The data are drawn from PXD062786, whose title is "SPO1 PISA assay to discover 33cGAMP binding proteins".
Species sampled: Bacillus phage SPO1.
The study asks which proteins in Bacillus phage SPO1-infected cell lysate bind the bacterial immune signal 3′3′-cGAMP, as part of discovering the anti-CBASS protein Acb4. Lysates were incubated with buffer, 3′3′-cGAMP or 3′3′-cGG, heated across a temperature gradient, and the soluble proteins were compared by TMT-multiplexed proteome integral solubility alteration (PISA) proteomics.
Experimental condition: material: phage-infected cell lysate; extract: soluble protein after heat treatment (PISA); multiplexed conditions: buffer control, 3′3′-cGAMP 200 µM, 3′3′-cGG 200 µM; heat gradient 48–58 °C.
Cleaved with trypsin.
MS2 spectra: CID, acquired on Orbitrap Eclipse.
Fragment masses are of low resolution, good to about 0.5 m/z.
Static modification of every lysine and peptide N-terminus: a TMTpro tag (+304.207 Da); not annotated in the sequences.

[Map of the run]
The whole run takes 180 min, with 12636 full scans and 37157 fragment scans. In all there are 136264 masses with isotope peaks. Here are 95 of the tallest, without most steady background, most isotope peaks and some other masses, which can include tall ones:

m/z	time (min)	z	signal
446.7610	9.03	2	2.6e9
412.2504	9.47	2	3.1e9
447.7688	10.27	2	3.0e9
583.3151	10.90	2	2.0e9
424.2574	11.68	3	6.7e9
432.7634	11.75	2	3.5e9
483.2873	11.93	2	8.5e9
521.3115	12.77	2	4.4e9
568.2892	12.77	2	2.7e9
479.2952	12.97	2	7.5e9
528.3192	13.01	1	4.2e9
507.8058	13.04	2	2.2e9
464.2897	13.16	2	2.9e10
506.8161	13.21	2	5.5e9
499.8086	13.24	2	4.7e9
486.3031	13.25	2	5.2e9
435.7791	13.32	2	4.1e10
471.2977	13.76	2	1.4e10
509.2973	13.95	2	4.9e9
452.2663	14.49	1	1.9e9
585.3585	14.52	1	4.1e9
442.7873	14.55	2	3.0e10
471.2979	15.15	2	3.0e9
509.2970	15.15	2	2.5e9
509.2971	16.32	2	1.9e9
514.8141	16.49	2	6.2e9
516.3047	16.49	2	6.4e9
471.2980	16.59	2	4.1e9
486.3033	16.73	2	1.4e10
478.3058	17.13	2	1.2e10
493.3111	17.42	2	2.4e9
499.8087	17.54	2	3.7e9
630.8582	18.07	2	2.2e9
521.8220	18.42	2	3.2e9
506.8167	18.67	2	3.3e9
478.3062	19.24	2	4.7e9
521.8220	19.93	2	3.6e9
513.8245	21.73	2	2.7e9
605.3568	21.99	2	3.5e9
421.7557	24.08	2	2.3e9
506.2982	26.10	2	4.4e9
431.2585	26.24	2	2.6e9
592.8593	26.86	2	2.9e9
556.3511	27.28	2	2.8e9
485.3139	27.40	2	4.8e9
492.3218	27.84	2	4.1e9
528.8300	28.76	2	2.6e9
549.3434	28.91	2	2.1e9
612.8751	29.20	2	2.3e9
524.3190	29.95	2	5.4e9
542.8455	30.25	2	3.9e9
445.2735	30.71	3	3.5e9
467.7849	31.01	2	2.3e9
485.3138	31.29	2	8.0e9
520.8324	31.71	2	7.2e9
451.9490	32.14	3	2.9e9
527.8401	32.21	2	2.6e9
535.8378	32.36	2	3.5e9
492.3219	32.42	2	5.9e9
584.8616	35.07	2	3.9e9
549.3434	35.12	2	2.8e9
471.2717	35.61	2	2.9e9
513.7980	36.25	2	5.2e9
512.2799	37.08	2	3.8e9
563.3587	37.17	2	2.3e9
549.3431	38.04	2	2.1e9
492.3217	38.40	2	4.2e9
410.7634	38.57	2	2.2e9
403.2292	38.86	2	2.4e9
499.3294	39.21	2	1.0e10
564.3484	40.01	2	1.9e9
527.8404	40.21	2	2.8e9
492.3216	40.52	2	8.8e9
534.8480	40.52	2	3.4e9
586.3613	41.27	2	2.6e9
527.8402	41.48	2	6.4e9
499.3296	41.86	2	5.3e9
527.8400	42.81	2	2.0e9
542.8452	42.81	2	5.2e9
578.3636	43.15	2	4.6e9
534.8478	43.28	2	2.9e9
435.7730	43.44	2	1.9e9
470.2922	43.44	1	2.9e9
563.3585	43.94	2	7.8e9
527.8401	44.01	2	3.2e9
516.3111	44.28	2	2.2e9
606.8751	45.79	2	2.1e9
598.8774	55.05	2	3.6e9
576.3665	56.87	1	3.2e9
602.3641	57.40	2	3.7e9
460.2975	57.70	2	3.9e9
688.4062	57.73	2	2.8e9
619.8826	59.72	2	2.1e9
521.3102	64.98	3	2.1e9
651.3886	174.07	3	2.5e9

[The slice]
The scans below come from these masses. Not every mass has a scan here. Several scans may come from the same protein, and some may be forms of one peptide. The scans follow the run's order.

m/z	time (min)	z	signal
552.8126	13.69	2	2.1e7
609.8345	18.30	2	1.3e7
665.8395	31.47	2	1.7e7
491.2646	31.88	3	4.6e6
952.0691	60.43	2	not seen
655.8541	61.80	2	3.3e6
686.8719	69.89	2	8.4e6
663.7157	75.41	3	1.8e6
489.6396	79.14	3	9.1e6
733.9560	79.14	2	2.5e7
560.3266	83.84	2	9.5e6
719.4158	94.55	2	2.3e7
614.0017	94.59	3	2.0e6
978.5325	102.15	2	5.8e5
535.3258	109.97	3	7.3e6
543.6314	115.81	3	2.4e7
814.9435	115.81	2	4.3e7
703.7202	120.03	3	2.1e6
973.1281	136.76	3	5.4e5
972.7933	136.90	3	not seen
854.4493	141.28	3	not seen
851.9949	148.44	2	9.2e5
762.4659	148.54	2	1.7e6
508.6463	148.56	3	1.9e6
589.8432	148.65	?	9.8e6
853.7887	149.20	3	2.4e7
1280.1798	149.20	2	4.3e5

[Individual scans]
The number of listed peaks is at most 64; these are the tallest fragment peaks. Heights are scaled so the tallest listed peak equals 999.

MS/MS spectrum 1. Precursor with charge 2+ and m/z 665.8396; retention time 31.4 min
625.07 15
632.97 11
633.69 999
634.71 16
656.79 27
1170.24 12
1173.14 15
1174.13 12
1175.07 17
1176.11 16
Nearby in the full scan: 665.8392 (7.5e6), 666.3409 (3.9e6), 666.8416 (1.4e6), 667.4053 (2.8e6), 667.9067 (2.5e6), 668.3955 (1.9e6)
Labelled peaks:
ion	m/z
prec-H2O++	656.79
Sequence: QLENM[Oxidation]YGR [60%]

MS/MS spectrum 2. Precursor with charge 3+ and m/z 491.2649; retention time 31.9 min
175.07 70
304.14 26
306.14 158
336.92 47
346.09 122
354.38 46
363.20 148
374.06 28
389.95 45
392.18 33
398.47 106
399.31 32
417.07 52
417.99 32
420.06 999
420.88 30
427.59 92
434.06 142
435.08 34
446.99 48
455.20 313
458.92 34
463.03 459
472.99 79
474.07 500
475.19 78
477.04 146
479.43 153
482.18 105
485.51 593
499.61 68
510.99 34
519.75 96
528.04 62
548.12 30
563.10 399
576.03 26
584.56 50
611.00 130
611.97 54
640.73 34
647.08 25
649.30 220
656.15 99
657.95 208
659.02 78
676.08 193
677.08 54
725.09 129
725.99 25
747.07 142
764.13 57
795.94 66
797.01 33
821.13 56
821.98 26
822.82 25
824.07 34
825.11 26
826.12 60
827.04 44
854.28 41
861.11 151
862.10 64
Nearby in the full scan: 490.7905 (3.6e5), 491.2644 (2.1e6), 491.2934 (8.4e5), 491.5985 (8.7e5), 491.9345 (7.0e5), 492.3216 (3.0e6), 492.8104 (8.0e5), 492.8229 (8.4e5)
Labelled peaks:
ion	m/z
y3	417.07
y4	474.07
y5	611.00
y5++	306.14
y6	725.09
y6++	363.20
y7++	398.47
y8++	455.20
y9++	519.75
b1	434.06
b2	563.10
b3	676.08
b4	747.07
b5	861.11
b6++	499.61
b7++	528.04
b8++	584.56
b9++	649.30
b1 13C	435.08
y4 13C	475.19
y5 13C	611.97
b3 13C	677.08
y6 13C	725.99
b5 13C	862.10
Sequence: EEIANHGLER [99%]

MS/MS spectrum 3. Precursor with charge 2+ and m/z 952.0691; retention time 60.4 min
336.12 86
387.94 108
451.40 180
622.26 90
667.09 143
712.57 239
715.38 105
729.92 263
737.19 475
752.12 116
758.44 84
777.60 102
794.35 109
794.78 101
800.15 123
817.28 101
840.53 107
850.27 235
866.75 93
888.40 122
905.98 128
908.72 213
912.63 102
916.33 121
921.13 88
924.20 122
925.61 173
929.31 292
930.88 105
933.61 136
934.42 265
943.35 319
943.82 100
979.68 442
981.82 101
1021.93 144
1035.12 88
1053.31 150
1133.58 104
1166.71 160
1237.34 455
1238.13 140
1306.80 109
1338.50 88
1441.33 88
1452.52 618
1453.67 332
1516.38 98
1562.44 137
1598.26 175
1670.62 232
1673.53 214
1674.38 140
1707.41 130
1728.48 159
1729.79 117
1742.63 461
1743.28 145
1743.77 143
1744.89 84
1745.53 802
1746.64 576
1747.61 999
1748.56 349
Labelled peaks:
ion	m/z
y5	924.20
y6	1053.31
b1	737.19
b2	850.27
b3	979.68
b5	1237.34
b6	1338.50
b7	1452.52
b7 13C	1453.67
Sequence: KLEEETNK [99%]

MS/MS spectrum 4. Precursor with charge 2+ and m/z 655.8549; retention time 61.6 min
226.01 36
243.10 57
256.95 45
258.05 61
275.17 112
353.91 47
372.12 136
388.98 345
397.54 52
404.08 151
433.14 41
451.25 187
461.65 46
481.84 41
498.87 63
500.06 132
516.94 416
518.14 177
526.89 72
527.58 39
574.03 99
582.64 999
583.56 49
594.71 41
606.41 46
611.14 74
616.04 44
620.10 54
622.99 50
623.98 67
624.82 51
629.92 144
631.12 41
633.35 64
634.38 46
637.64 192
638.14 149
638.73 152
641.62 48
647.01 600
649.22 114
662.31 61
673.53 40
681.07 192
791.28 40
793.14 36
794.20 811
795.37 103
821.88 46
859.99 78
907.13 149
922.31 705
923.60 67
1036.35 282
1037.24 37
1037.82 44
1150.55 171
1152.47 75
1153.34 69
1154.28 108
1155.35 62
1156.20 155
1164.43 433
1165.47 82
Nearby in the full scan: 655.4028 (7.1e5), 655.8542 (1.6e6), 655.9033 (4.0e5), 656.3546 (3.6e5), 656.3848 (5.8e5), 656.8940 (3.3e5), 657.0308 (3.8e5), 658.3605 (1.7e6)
Labelled peaks:
ion	m/z
y3	388.98
y4	516.94
y6	793.14
y7	907.13
b1	404.08
b2	518.14
b3	681.07
b4	794.20
b5	922.31
b6	1036.35
b7	1164.43
y2-H2O	256.95
b2-H2O	500.06
prec-H2O++	647.01
b4 13C	795.37
b6 13C	1037.24
b7 13C	1165.47
Sequence: VNYIQNQQ [99%]

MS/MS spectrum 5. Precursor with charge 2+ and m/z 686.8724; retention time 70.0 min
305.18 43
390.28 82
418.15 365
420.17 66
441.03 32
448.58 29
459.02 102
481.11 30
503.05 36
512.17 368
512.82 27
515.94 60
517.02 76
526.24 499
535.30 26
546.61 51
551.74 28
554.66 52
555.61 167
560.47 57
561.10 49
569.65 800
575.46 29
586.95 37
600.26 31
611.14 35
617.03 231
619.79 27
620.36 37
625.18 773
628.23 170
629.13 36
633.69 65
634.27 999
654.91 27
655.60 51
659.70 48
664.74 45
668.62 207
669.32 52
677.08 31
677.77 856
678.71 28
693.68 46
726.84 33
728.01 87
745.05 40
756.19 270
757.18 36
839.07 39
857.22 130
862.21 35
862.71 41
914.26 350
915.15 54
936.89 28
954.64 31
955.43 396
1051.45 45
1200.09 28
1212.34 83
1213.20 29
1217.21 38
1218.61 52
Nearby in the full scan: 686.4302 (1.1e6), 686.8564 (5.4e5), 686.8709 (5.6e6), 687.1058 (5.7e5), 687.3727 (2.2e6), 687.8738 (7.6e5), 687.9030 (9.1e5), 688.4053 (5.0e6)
Labelled peaks:
ion	m/z
y4	459.02
y5	515.94
y6	617.03
y7	745.05
y9	955.43
b1	418.15
b3	628.23
b4	756.19
b5	857.22
b6	914.26
b7	1051.45
b7++	526.24
b8++	569.65
b9++	634.27
y4-H2O	441.03
y7-NH3	728.01
a1	390.28
a3	600.26
prec-H2O++	677.77
b3 13C	629.13
b4 13C	757.18
b6 13C	915.15
Sequence: LPIQTGHSES [99%]

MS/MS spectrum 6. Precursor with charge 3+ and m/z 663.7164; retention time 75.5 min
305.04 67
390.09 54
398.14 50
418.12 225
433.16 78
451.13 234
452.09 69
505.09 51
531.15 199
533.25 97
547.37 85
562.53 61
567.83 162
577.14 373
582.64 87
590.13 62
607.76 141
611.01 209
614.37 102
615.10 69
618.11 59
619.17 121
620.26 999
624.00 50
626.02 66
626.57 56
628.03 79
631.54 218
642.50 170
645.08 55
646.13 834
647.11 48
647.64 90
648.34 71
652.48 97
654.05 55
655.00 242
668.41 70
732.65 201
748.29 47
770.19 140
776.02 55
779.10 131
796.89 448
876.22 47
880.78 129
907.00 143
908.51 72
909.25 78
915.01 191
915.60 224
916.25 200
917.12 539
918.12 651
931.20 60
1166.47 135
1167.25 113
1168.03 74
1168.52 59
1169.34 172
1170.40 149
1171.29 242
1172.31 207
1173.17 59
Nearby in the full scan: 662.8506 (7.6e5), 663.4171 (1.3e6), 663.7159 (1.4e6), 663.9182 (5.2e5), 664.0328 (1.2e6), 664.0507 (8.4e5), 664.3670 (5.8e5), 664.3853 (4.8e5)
Labelled peaks:
ion	m/z
y1	451.13
y8++	607.76
y11++	779.10
b2	547.37
b11++ or y11-H2O++	770.19
y1 13C	452.09
Sequence: QNDIPQPIRGDK [90%]

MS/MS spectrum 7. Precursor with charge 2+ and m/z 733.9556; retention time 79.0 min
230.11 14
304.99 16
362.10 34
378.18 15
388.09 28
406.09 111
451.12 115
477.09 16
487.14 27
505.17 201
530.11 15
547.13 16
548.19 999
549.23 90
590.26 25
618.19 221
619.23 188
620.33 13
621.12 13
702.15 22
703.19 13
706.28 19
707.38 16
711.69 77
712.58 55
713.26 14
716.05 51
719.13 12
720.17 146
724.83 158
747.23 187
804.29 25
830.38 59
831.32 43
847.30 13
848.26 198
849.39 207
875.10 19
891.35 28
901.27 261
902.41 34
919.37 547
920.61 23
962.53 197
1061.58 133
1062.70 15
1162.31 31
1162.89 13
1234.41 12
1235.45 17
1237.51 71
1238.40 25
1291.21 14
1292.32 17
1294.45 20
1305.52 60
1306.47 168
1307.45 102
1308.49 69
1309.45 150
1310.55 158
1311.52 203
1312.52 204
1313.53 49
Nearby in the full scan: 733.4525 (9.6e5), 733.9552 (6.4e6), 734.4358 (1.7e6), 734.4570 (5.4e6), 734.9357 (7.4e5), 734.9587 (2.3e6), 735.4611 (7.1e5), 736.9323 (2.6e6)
Labelled peaks:
ion	m/z
y1	451.12
y2	548.19
y4	720.17
y5	849.39
y6	962.53
y7	1061.58
b1	406.09
b2	505.17
b3	618.19
b4	747.23
b5	848.26
b6	919.37
y4-H2O	702.15
b2-H2O	487.14
b5-H2O	830.38
b6-H2O	901.27
a3	590.26
a6	891.35
prec-H2O++	724.83
y2 13C	549.23
b6-H2O 13C	902.41
y7 13C	1062.70
Sequence: TVIETAPK [99%]

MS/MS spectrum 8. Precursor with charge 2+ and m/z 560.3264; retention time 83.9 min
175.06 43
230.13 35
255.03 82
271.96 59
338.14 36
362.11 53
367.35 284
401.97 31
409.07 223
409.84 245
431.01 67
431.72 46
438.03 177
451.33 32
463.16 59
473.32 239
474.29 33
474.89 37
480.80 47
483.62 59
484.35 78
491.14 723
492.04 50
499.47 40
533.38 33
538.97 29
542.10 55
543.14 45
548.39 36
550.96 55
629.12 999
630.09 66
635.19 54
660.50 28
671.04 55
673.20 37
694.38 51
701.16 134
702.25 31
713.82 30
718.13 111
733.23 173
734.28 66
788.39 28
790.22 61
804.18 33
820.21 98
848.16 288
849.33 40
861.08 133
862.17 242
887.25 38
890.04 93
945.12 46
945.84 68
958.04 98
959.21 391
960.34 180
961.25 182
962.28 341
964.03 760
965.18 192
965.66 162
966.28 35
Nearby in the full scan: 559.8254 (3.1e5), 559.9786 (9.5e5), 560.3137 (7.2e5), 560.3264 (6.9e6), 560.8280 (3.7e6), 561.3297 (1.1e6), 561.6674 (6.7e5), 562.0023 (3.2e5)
Labelled peaks:
ion	m/z
y1	175.06
y2	271.96
y5	629.12
b1	362.11
b2	491.14
b4	701.16
b5	848.16
y2-NH3	255.03
y3-NH3	401.97
a2	463.16
a5	820.21
b2 13C	492.04
y5 13C	630.09
b4 13C	702.25
b5 13C	849.33
Sequence: GEPLFPR [90%]

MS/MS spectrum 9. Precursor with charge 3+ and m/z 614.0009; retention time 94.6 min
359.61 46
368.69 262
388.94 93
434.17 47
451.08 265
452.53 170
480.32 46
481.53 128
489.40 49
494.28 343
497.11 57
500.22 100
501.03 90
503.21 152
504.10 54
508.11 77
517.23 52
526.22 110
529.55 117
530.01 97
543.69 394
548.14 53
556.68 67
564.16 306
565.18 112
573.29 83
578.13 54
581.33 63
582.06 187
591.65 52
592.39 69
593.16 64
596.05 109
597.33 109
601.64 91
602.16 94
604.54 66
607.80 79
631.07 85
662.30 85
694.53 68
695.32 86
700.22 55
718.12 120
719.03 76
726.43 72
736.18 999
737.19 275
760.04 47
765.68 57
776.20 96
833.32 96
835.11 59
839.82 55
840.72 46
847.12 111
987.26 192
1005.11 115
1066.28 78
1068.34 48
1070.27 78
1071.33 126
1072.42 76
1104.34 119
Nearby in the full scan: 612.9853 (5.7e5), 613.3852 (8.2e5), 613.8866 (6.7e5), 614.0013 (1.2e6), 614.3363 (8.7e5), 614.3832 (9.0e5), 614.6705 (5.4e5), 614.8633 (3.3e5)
Labelled peaks:
ion	m/z
y3	388.94
y4	526.22
y6	736.18
y6++	368.69
y9++	497.11
b2	631.07
b3	718.12
b4	847.12
b6	1005.11
b6++	503.21
b7	1104.34
b10++	726.43
b12++	833.32
y4-H2O	508.11
b3-H2O	700.22
b6-H2O	987.26
b6-H2O++	494.28
b7-H2O++	543.69
y6 13C	737.19
Sequence: YYSEGTVPLHTLR [99%]

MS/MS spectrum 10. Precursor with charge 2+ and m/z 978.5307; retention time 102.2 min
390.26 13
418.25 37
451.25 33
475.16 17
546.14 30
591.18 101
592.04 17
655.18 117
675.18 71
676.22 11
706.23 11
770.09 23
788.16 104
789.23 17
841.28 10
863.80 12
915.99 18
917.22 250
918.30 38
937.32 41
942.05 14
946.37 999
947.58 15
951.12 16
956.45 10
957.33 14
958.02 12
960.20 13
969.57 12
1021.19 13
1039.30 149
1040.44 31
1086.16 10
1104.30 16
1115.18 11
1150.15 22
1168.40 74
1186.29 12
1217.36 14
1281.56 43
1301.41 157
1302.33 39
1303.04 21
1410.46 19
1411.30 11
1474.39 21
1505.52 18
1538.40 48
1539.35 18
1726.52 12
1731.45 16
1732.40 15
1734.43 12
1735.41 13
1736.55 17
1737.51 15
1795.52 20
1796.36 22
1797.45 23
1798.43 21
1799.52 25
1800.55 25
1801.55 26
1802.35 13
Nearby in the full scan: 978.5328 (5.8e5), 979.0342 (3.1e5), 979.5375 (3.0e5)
Labelled peaks:
ion	m/z
y1	451.25
y3	655.18
y7	1039.30
y9	1281.56
y12	1538.40
b1	418.25
b3	546.14
b4	675.18
b5	788.16
b6	917.22
b10	1301.41
b4 13C	676.22
b5 13C	789.23
b6 13C	918.30
y7 13C	1040.44
b10 13C	1302.33
y12 13C	1539.35
Sequence: LGAEIEPTADGM[Oxidation]K [99%]

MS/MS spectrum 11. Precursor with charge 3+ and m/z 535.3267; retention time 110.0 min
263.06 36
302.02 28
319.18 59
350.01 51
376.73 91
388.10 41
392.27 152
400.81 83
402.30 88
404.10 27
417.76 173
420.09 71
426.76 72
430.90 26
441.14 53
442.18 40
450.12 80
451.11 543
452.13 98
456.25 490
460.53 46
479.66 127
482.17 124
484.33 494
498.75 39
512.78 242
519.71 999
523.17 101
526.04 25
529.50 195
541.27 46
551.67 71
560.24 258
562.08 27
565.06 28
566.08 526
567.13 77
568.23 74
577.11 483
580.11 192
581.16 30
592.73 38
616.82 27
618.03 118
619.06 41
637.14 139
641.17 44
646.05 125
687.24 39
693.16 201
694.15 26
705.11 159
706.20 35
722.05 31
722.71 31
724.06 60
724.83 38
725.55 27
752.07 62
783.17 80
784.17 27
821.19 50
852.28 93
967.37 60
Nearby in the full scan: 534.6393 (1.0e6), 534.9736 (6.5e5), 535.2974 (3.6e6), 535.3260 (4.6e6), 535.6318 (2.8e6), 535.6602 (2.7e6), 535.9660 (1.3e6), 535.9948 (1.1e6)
Labelled peaks:
ion	m/z
y1	451.11
y2	580.11
y3	693.16
y4	821.19
y5++	479.66
y7++	592.73
b1	420.09
b3	646.05
b4	783.17
b4++	392.27
b5++	456.25
b6++	512.78
b7++	577.11
prec-H2O+++	529.50
y1 13C	452.13
y2 13C	581.16
y3 13C	694.15
b4 13C	784.17
Sequence: DLIHQLEK [98%]

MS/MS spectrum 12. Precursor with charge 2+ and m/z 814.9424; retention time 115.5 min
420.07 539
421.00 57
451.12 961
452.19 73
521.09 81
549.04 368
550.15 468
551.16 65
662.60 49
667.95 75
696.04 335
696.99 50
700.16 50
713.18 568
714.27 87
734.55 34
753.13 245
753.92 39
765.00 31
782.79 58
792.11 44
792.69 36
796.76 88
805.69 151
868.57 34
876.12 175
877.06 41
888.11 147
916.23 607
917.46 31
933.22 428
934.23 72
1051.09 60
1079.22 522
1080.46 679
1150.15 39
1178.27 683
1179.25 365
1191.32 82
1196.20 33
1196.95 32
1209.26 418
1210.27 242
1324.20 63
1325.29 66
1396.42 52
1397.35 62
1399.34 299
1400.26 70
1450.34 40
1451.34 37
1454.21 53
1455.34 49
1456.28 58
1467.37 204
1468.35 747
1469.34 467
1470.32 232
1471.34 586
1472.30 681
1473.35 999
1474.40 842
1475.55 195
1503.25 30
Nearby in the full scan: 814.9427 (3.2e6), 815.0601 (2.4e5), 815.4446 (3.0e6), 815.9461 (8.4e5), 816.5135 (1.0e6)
Labelled peaks:
ion	m/z
y1	451.12
y2	550.15
y3	713.18
y4	876.12
y5	933.22
y6	1080.46
y7	1209.26
b1	420.07
b2	549.04
b3	696.04
b4	753.13
b5	916.23
b6	1079.22
b7	1178.27
y7-H2O	1191.32
a2	521.09
a5	888.11
prec-H2O++	805.69
b1 13C	421.00
y1 13C	452.19
y2 13C	551.16
b3 13C	696.99
y3 13C	714.27
y4 13C	877.06
y5 13C	934.23
b7 13C	1179.25
y7 13C	1210.27
Sequence: DEFGYYVK [99%]

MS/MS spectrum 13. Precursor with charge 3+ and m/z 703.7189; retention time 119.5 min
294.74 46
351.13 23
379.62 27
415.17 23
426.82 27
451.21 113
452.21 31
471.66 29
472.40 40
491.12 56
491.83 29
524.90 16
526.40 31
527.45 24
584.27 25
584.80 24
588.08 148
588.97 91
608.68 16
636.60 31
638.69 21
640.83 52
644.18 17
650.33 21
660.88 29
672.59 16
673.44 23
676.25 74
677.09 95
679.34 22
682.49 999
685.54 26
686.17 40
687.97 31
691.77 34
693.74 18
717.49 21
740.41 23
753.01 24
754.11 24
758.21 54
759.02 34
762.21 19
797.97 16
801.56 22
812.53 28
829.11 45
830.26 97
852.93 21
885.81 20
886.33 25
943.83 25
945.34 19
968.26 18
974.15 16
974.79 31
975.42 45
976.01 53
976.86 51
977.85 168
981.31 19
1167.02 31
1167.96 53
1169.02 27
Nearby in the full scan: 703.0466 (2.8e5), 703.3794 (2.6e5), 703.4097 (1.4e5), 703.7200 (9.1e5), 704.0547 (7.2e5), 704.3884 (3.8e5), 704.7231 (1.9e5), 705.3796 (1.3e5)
Labelled peaks:
ion	m/z
y1	451.21
y2	588.08
y4	758.21
b4	753.01
b6	981.31
b10++	676.25
b13++	830.26
y1 13C	452.21
y4 13C	759.02
Sequence: TAM[Oxidation]EVEADIAGIHK [99%]

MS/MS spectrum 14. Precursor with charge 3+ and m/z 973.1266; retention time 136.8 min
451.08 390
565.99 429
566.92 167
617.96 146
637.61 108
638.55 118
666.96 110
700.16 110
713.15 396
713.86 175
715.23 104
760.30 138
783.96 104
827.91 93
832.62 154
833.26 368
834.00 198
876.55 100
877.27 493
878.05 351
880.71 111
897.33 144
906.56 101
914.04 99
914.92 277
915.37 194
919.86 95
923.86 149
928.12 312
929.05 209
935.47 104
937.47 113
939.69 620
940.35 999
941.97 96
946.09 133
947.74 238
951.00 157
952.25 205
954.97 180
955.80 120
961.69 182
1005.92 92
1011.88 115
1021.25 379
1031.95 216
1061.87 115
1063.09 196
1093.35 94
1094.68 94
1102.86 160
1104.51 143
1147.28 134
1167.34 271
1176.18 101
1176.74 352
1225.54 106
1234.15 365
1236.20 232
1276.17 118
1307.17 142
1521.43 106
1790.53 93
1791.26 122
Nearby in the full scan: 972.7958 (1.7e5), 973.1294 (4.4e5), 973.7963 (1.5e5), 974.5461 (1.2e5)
Labelled peaks:
ion	m/z
y1	451.08
y2	565.99
y3	713.15
y8	1234.15
y15++	1031.95
b11++	760.30
b13++	877.27
b14++	928.12
b16++	1021.25
b18++	1176.18
b12-H2O++	832.62
b16-H2O++	1011.88
b17-H2O++	1093.35
y2 13C	566.92
Sequence: GETFDQYEGSTYATGEYFDK with an M+1 precursor [90%]

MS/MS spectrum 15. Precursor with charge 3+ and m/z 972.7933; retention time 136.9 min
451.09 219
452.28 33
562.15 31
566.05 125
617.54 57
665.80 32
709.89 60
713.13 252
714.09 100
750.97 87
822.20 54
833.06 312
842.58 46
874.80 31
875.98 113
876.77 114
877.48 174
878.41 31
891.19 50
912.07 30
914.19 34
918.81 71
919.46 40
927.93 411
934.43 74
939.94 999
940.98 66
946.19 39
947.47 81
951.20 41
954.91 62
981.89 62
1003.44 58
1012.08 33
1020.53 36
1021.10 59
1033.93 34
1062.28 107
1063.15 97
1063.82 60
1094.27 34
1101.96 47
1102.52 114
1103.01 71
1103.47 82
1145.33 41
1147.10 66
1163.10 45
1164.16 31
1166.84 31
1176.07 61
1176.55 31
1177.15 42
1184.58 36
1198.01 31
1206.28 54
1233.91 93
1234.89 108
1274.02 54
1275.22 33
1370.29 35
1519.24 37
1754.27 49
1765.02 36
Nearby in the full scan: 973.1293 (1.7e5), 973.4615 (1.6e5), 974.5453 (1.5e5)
Labelled peaks:
ion	m/z
y1	451.09
y2	566.05
y3	713.13
y4	875.98
y6	1062.28
y8++	617.54
b10++	709.89
b14++	927.93
b17++	1102.52
b18++	1176.07
b19++	1233.91
b11-H2O++	750.97
b12-H2O++	833.06
b14-H2O++	918.81
b15-H2O++	947.47
b18-H2O++	1166.84
b13++ or y13-H2O++	877.48
y1 13C	452.28
y3 13C	714.09
Sequence: GETFDQYEGSTYATGEYFDK [99%]

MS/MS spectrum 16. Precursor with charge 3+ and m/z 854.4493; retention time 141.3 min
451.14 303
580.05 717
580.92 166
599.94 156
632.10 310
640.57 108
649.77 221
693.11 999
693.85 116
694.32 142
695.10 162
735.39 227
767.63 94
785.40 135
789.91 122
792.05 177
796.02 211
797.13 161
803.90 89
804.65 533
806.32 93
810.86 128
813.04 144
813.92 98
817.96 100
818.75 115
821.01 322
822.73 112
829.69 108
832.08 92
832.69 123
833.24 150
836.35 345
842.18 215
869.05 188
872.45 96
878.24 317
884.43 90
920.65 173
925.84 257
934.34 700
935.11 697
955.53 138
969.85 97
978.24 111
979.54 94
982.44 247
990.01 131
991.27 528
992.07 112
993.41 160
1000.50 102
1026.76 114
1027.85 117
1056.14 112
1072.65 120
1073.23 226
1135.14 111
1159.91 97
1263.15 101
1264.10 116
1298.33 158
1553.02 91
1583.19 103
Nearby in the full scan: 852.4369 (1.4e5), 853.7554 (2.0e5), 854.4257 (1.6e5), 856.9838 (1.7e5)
Labelled peaks:
ion	m/z
y1	451.14
y2	580.05
y3	693.11
y4	806.32
y6	978.24
y9++	632.10
y12++	767.63
y13++	796.02
b9++	599.94
b12++	735.39
b13++	792.05
b15++	878.24
b16++	934.34
b17++	991.27
y2 13C	580.92
Sequence: SFNDTTGNGVGDLN[Deamidated]GIIEK with an M+1 precursor [50%]; SFNDTTGN[Deamidated]GVGDLNGIIEK with an M+1 precursor [10%]

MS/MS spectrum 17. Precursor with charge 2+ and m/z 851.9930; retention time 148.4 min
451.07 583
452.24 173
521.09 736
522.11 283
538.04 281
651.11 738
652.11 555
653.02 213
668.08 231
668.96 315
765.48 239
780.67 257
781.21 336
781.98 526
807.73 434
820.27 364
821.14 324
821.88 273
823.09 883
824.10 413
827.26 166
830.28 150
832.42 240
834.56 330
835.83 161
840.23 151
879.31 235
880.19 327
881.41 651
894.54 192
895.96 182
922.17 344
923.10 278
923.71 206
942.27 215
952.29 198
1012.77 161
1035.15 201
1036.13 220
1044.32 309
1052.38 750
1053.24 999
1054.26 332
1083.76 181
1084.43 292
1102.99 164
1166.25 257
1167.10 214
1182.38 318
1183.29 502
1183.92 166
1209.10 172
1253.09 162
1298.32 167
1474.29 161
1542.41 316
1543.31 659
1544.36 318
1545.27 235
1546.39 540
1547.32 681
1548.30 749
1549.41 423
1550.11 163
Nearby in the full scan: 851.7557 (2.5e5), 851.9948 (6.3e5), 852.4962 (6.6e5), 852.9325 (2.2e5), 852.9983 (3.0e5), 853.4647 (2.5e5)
Labelled peaks:
ion	m/z
y1	451.07
y2	538.04
y3	651.11
y5	823.09
y6	922.17
y7	1035.15
y8	1182.38
b2	521.09
b3	668.08
b4	781.21
b5	880.19
b7	1052.38
y1 13C	452.24
b2 13C	522.11
y5 13C	824.10
Sequence: TDFIVGDLSK [55%]

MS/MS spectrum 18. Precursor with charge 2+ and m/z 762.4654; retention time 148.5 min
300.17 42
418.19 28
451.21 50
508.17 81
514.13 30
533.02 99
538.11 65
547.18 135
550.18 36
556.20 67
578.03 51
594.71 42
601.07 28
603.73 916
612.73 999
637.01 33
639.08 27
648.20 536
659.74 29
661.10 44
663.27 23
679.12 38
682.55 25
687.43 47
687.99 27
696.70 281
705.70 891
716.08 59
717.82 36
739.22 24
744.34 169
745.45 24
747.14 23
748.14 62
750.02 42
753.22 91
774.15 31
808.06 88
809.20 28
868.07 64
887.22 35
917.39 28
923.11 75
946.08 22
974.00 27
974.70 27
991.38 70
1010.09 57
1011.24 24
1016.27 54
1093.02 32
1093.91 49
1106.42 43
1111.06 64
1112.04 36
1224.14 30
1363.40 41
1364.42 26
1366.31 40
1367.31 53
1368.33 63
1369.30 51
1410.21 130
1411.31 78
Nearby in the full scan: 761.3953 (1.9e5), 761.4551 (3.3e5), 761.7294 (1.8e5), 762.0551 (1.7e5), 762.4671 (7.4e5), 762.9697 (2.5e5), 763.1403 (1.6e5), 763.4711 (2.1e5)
Labelled peaks:
ion	m/z
y1	451.21
y2	508.17
y3	637.01
y6	991.38
y7	1106.42
b1	418.19
b2	533.02
b3	661.10
b4	774.15
b5	887.22
b6	1016.27
prec-H2O++	753.22
Sequence: LDQILEGK [90%]

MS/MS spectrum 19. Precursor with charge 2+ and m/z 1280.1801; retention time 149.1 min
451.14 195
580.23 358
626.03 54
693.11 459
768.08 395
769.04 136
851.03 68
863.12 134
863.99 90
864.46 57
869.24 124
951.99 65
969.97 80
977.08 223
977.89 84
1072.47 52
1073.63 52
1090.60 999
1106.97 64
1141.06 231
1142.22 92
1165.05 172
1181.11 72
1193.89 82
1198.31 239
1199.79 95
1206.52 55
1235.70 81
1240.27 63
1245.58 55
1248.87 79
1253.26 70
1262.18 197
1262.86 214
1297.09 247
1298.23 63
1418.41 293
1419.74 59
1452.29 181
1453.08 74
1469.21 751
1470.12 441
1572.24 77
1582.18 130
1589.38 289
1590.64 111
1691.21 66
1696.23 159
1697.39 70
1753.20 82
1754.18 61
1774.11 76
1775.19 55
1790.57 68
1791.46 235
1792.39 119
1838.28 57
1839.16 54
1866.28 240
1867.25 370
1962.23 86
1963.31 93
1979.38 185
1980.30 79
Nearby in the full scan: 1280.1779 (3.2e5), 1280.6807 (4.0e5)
Labelled peaks:
ion	m/z
y1	451.14
y2	580.23
y3	693.11
y5	863.12
y7	1090.60
y11	1418.41
y13	1589.38
b4	768.08
b5	869.24
b8	1141.06
b9	1198.31
b12	1469.21
y7-H2O	1072.47
y9-NH3	1245.58
b5-H2O	851.03
b9-NH3	1181.11
b12-NH3	1452.29
b4 13C	769.04
y5 13C	863.99
b8 13C	1142.22
b12 13C	1470.12
Sequence: SFNDTTGNGVGDLNGIIEK [99%]

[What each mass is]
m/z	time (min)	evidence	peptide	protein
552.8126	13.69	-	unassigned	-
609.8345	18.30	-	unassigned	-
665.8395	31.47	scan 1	QLENM[Oxidation]YGR (uncertain)	Gp34.34 (B6V2U9), if the peptide is right
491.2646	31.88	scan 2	EEIANHGLER	-
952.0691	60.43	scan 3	KLEEETNK	-
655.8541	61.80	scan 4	VNYIQNQQ	-
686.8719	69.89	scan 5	LPIQTGHSES	-
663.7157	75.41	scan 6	QNDIPQPIRGDK	-
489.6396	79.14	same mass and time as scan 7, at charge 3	TVIETAPK	-
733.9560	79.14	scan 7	TVIETAPK	-
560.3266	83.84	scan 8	GEPLFPR	-
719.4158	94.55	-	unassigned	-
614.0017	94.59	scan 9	YYSEGTVPLHTLR	-
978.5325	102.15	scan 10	LGAEIEPTADGM[Oxidation]K	-
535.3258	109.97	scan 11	DLIHQLEK	-
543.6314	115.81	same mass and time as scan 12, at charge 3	DEFGYYVK	Gp34.34 (B6V2U9)
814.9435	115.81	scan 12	DEFGYYVK	Gp34.34 (B6V2U9)
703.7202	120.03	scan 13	TAM[Oxidation]EVEADIAGIHK	-
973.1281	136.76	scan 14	GETFDQYEGSTYATGEYFDK with an M+1 precursor	-
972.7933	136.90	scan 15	GETFDQYEGSTYATGEYFDK	-
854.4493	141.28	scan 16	SFNDTTGNGVGDLN[Deamidated]GIIEK with an M+1 precursor (uncertain)	-
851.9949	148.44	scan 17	TDFIVGDLSK (uncertain)	Gp34.34 (B6V2U9), if the peptide is right
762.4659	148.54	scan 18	LDQILEGK	-
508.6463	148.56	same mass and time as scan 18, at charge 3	LDQILEGK	-
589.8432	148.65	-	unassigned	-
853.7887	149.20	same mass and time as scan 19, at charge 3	SFNDTTGNGVGDLNGIIEK	-
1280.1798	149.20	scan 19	SFNDTTGNGVGDLNGIIEK	-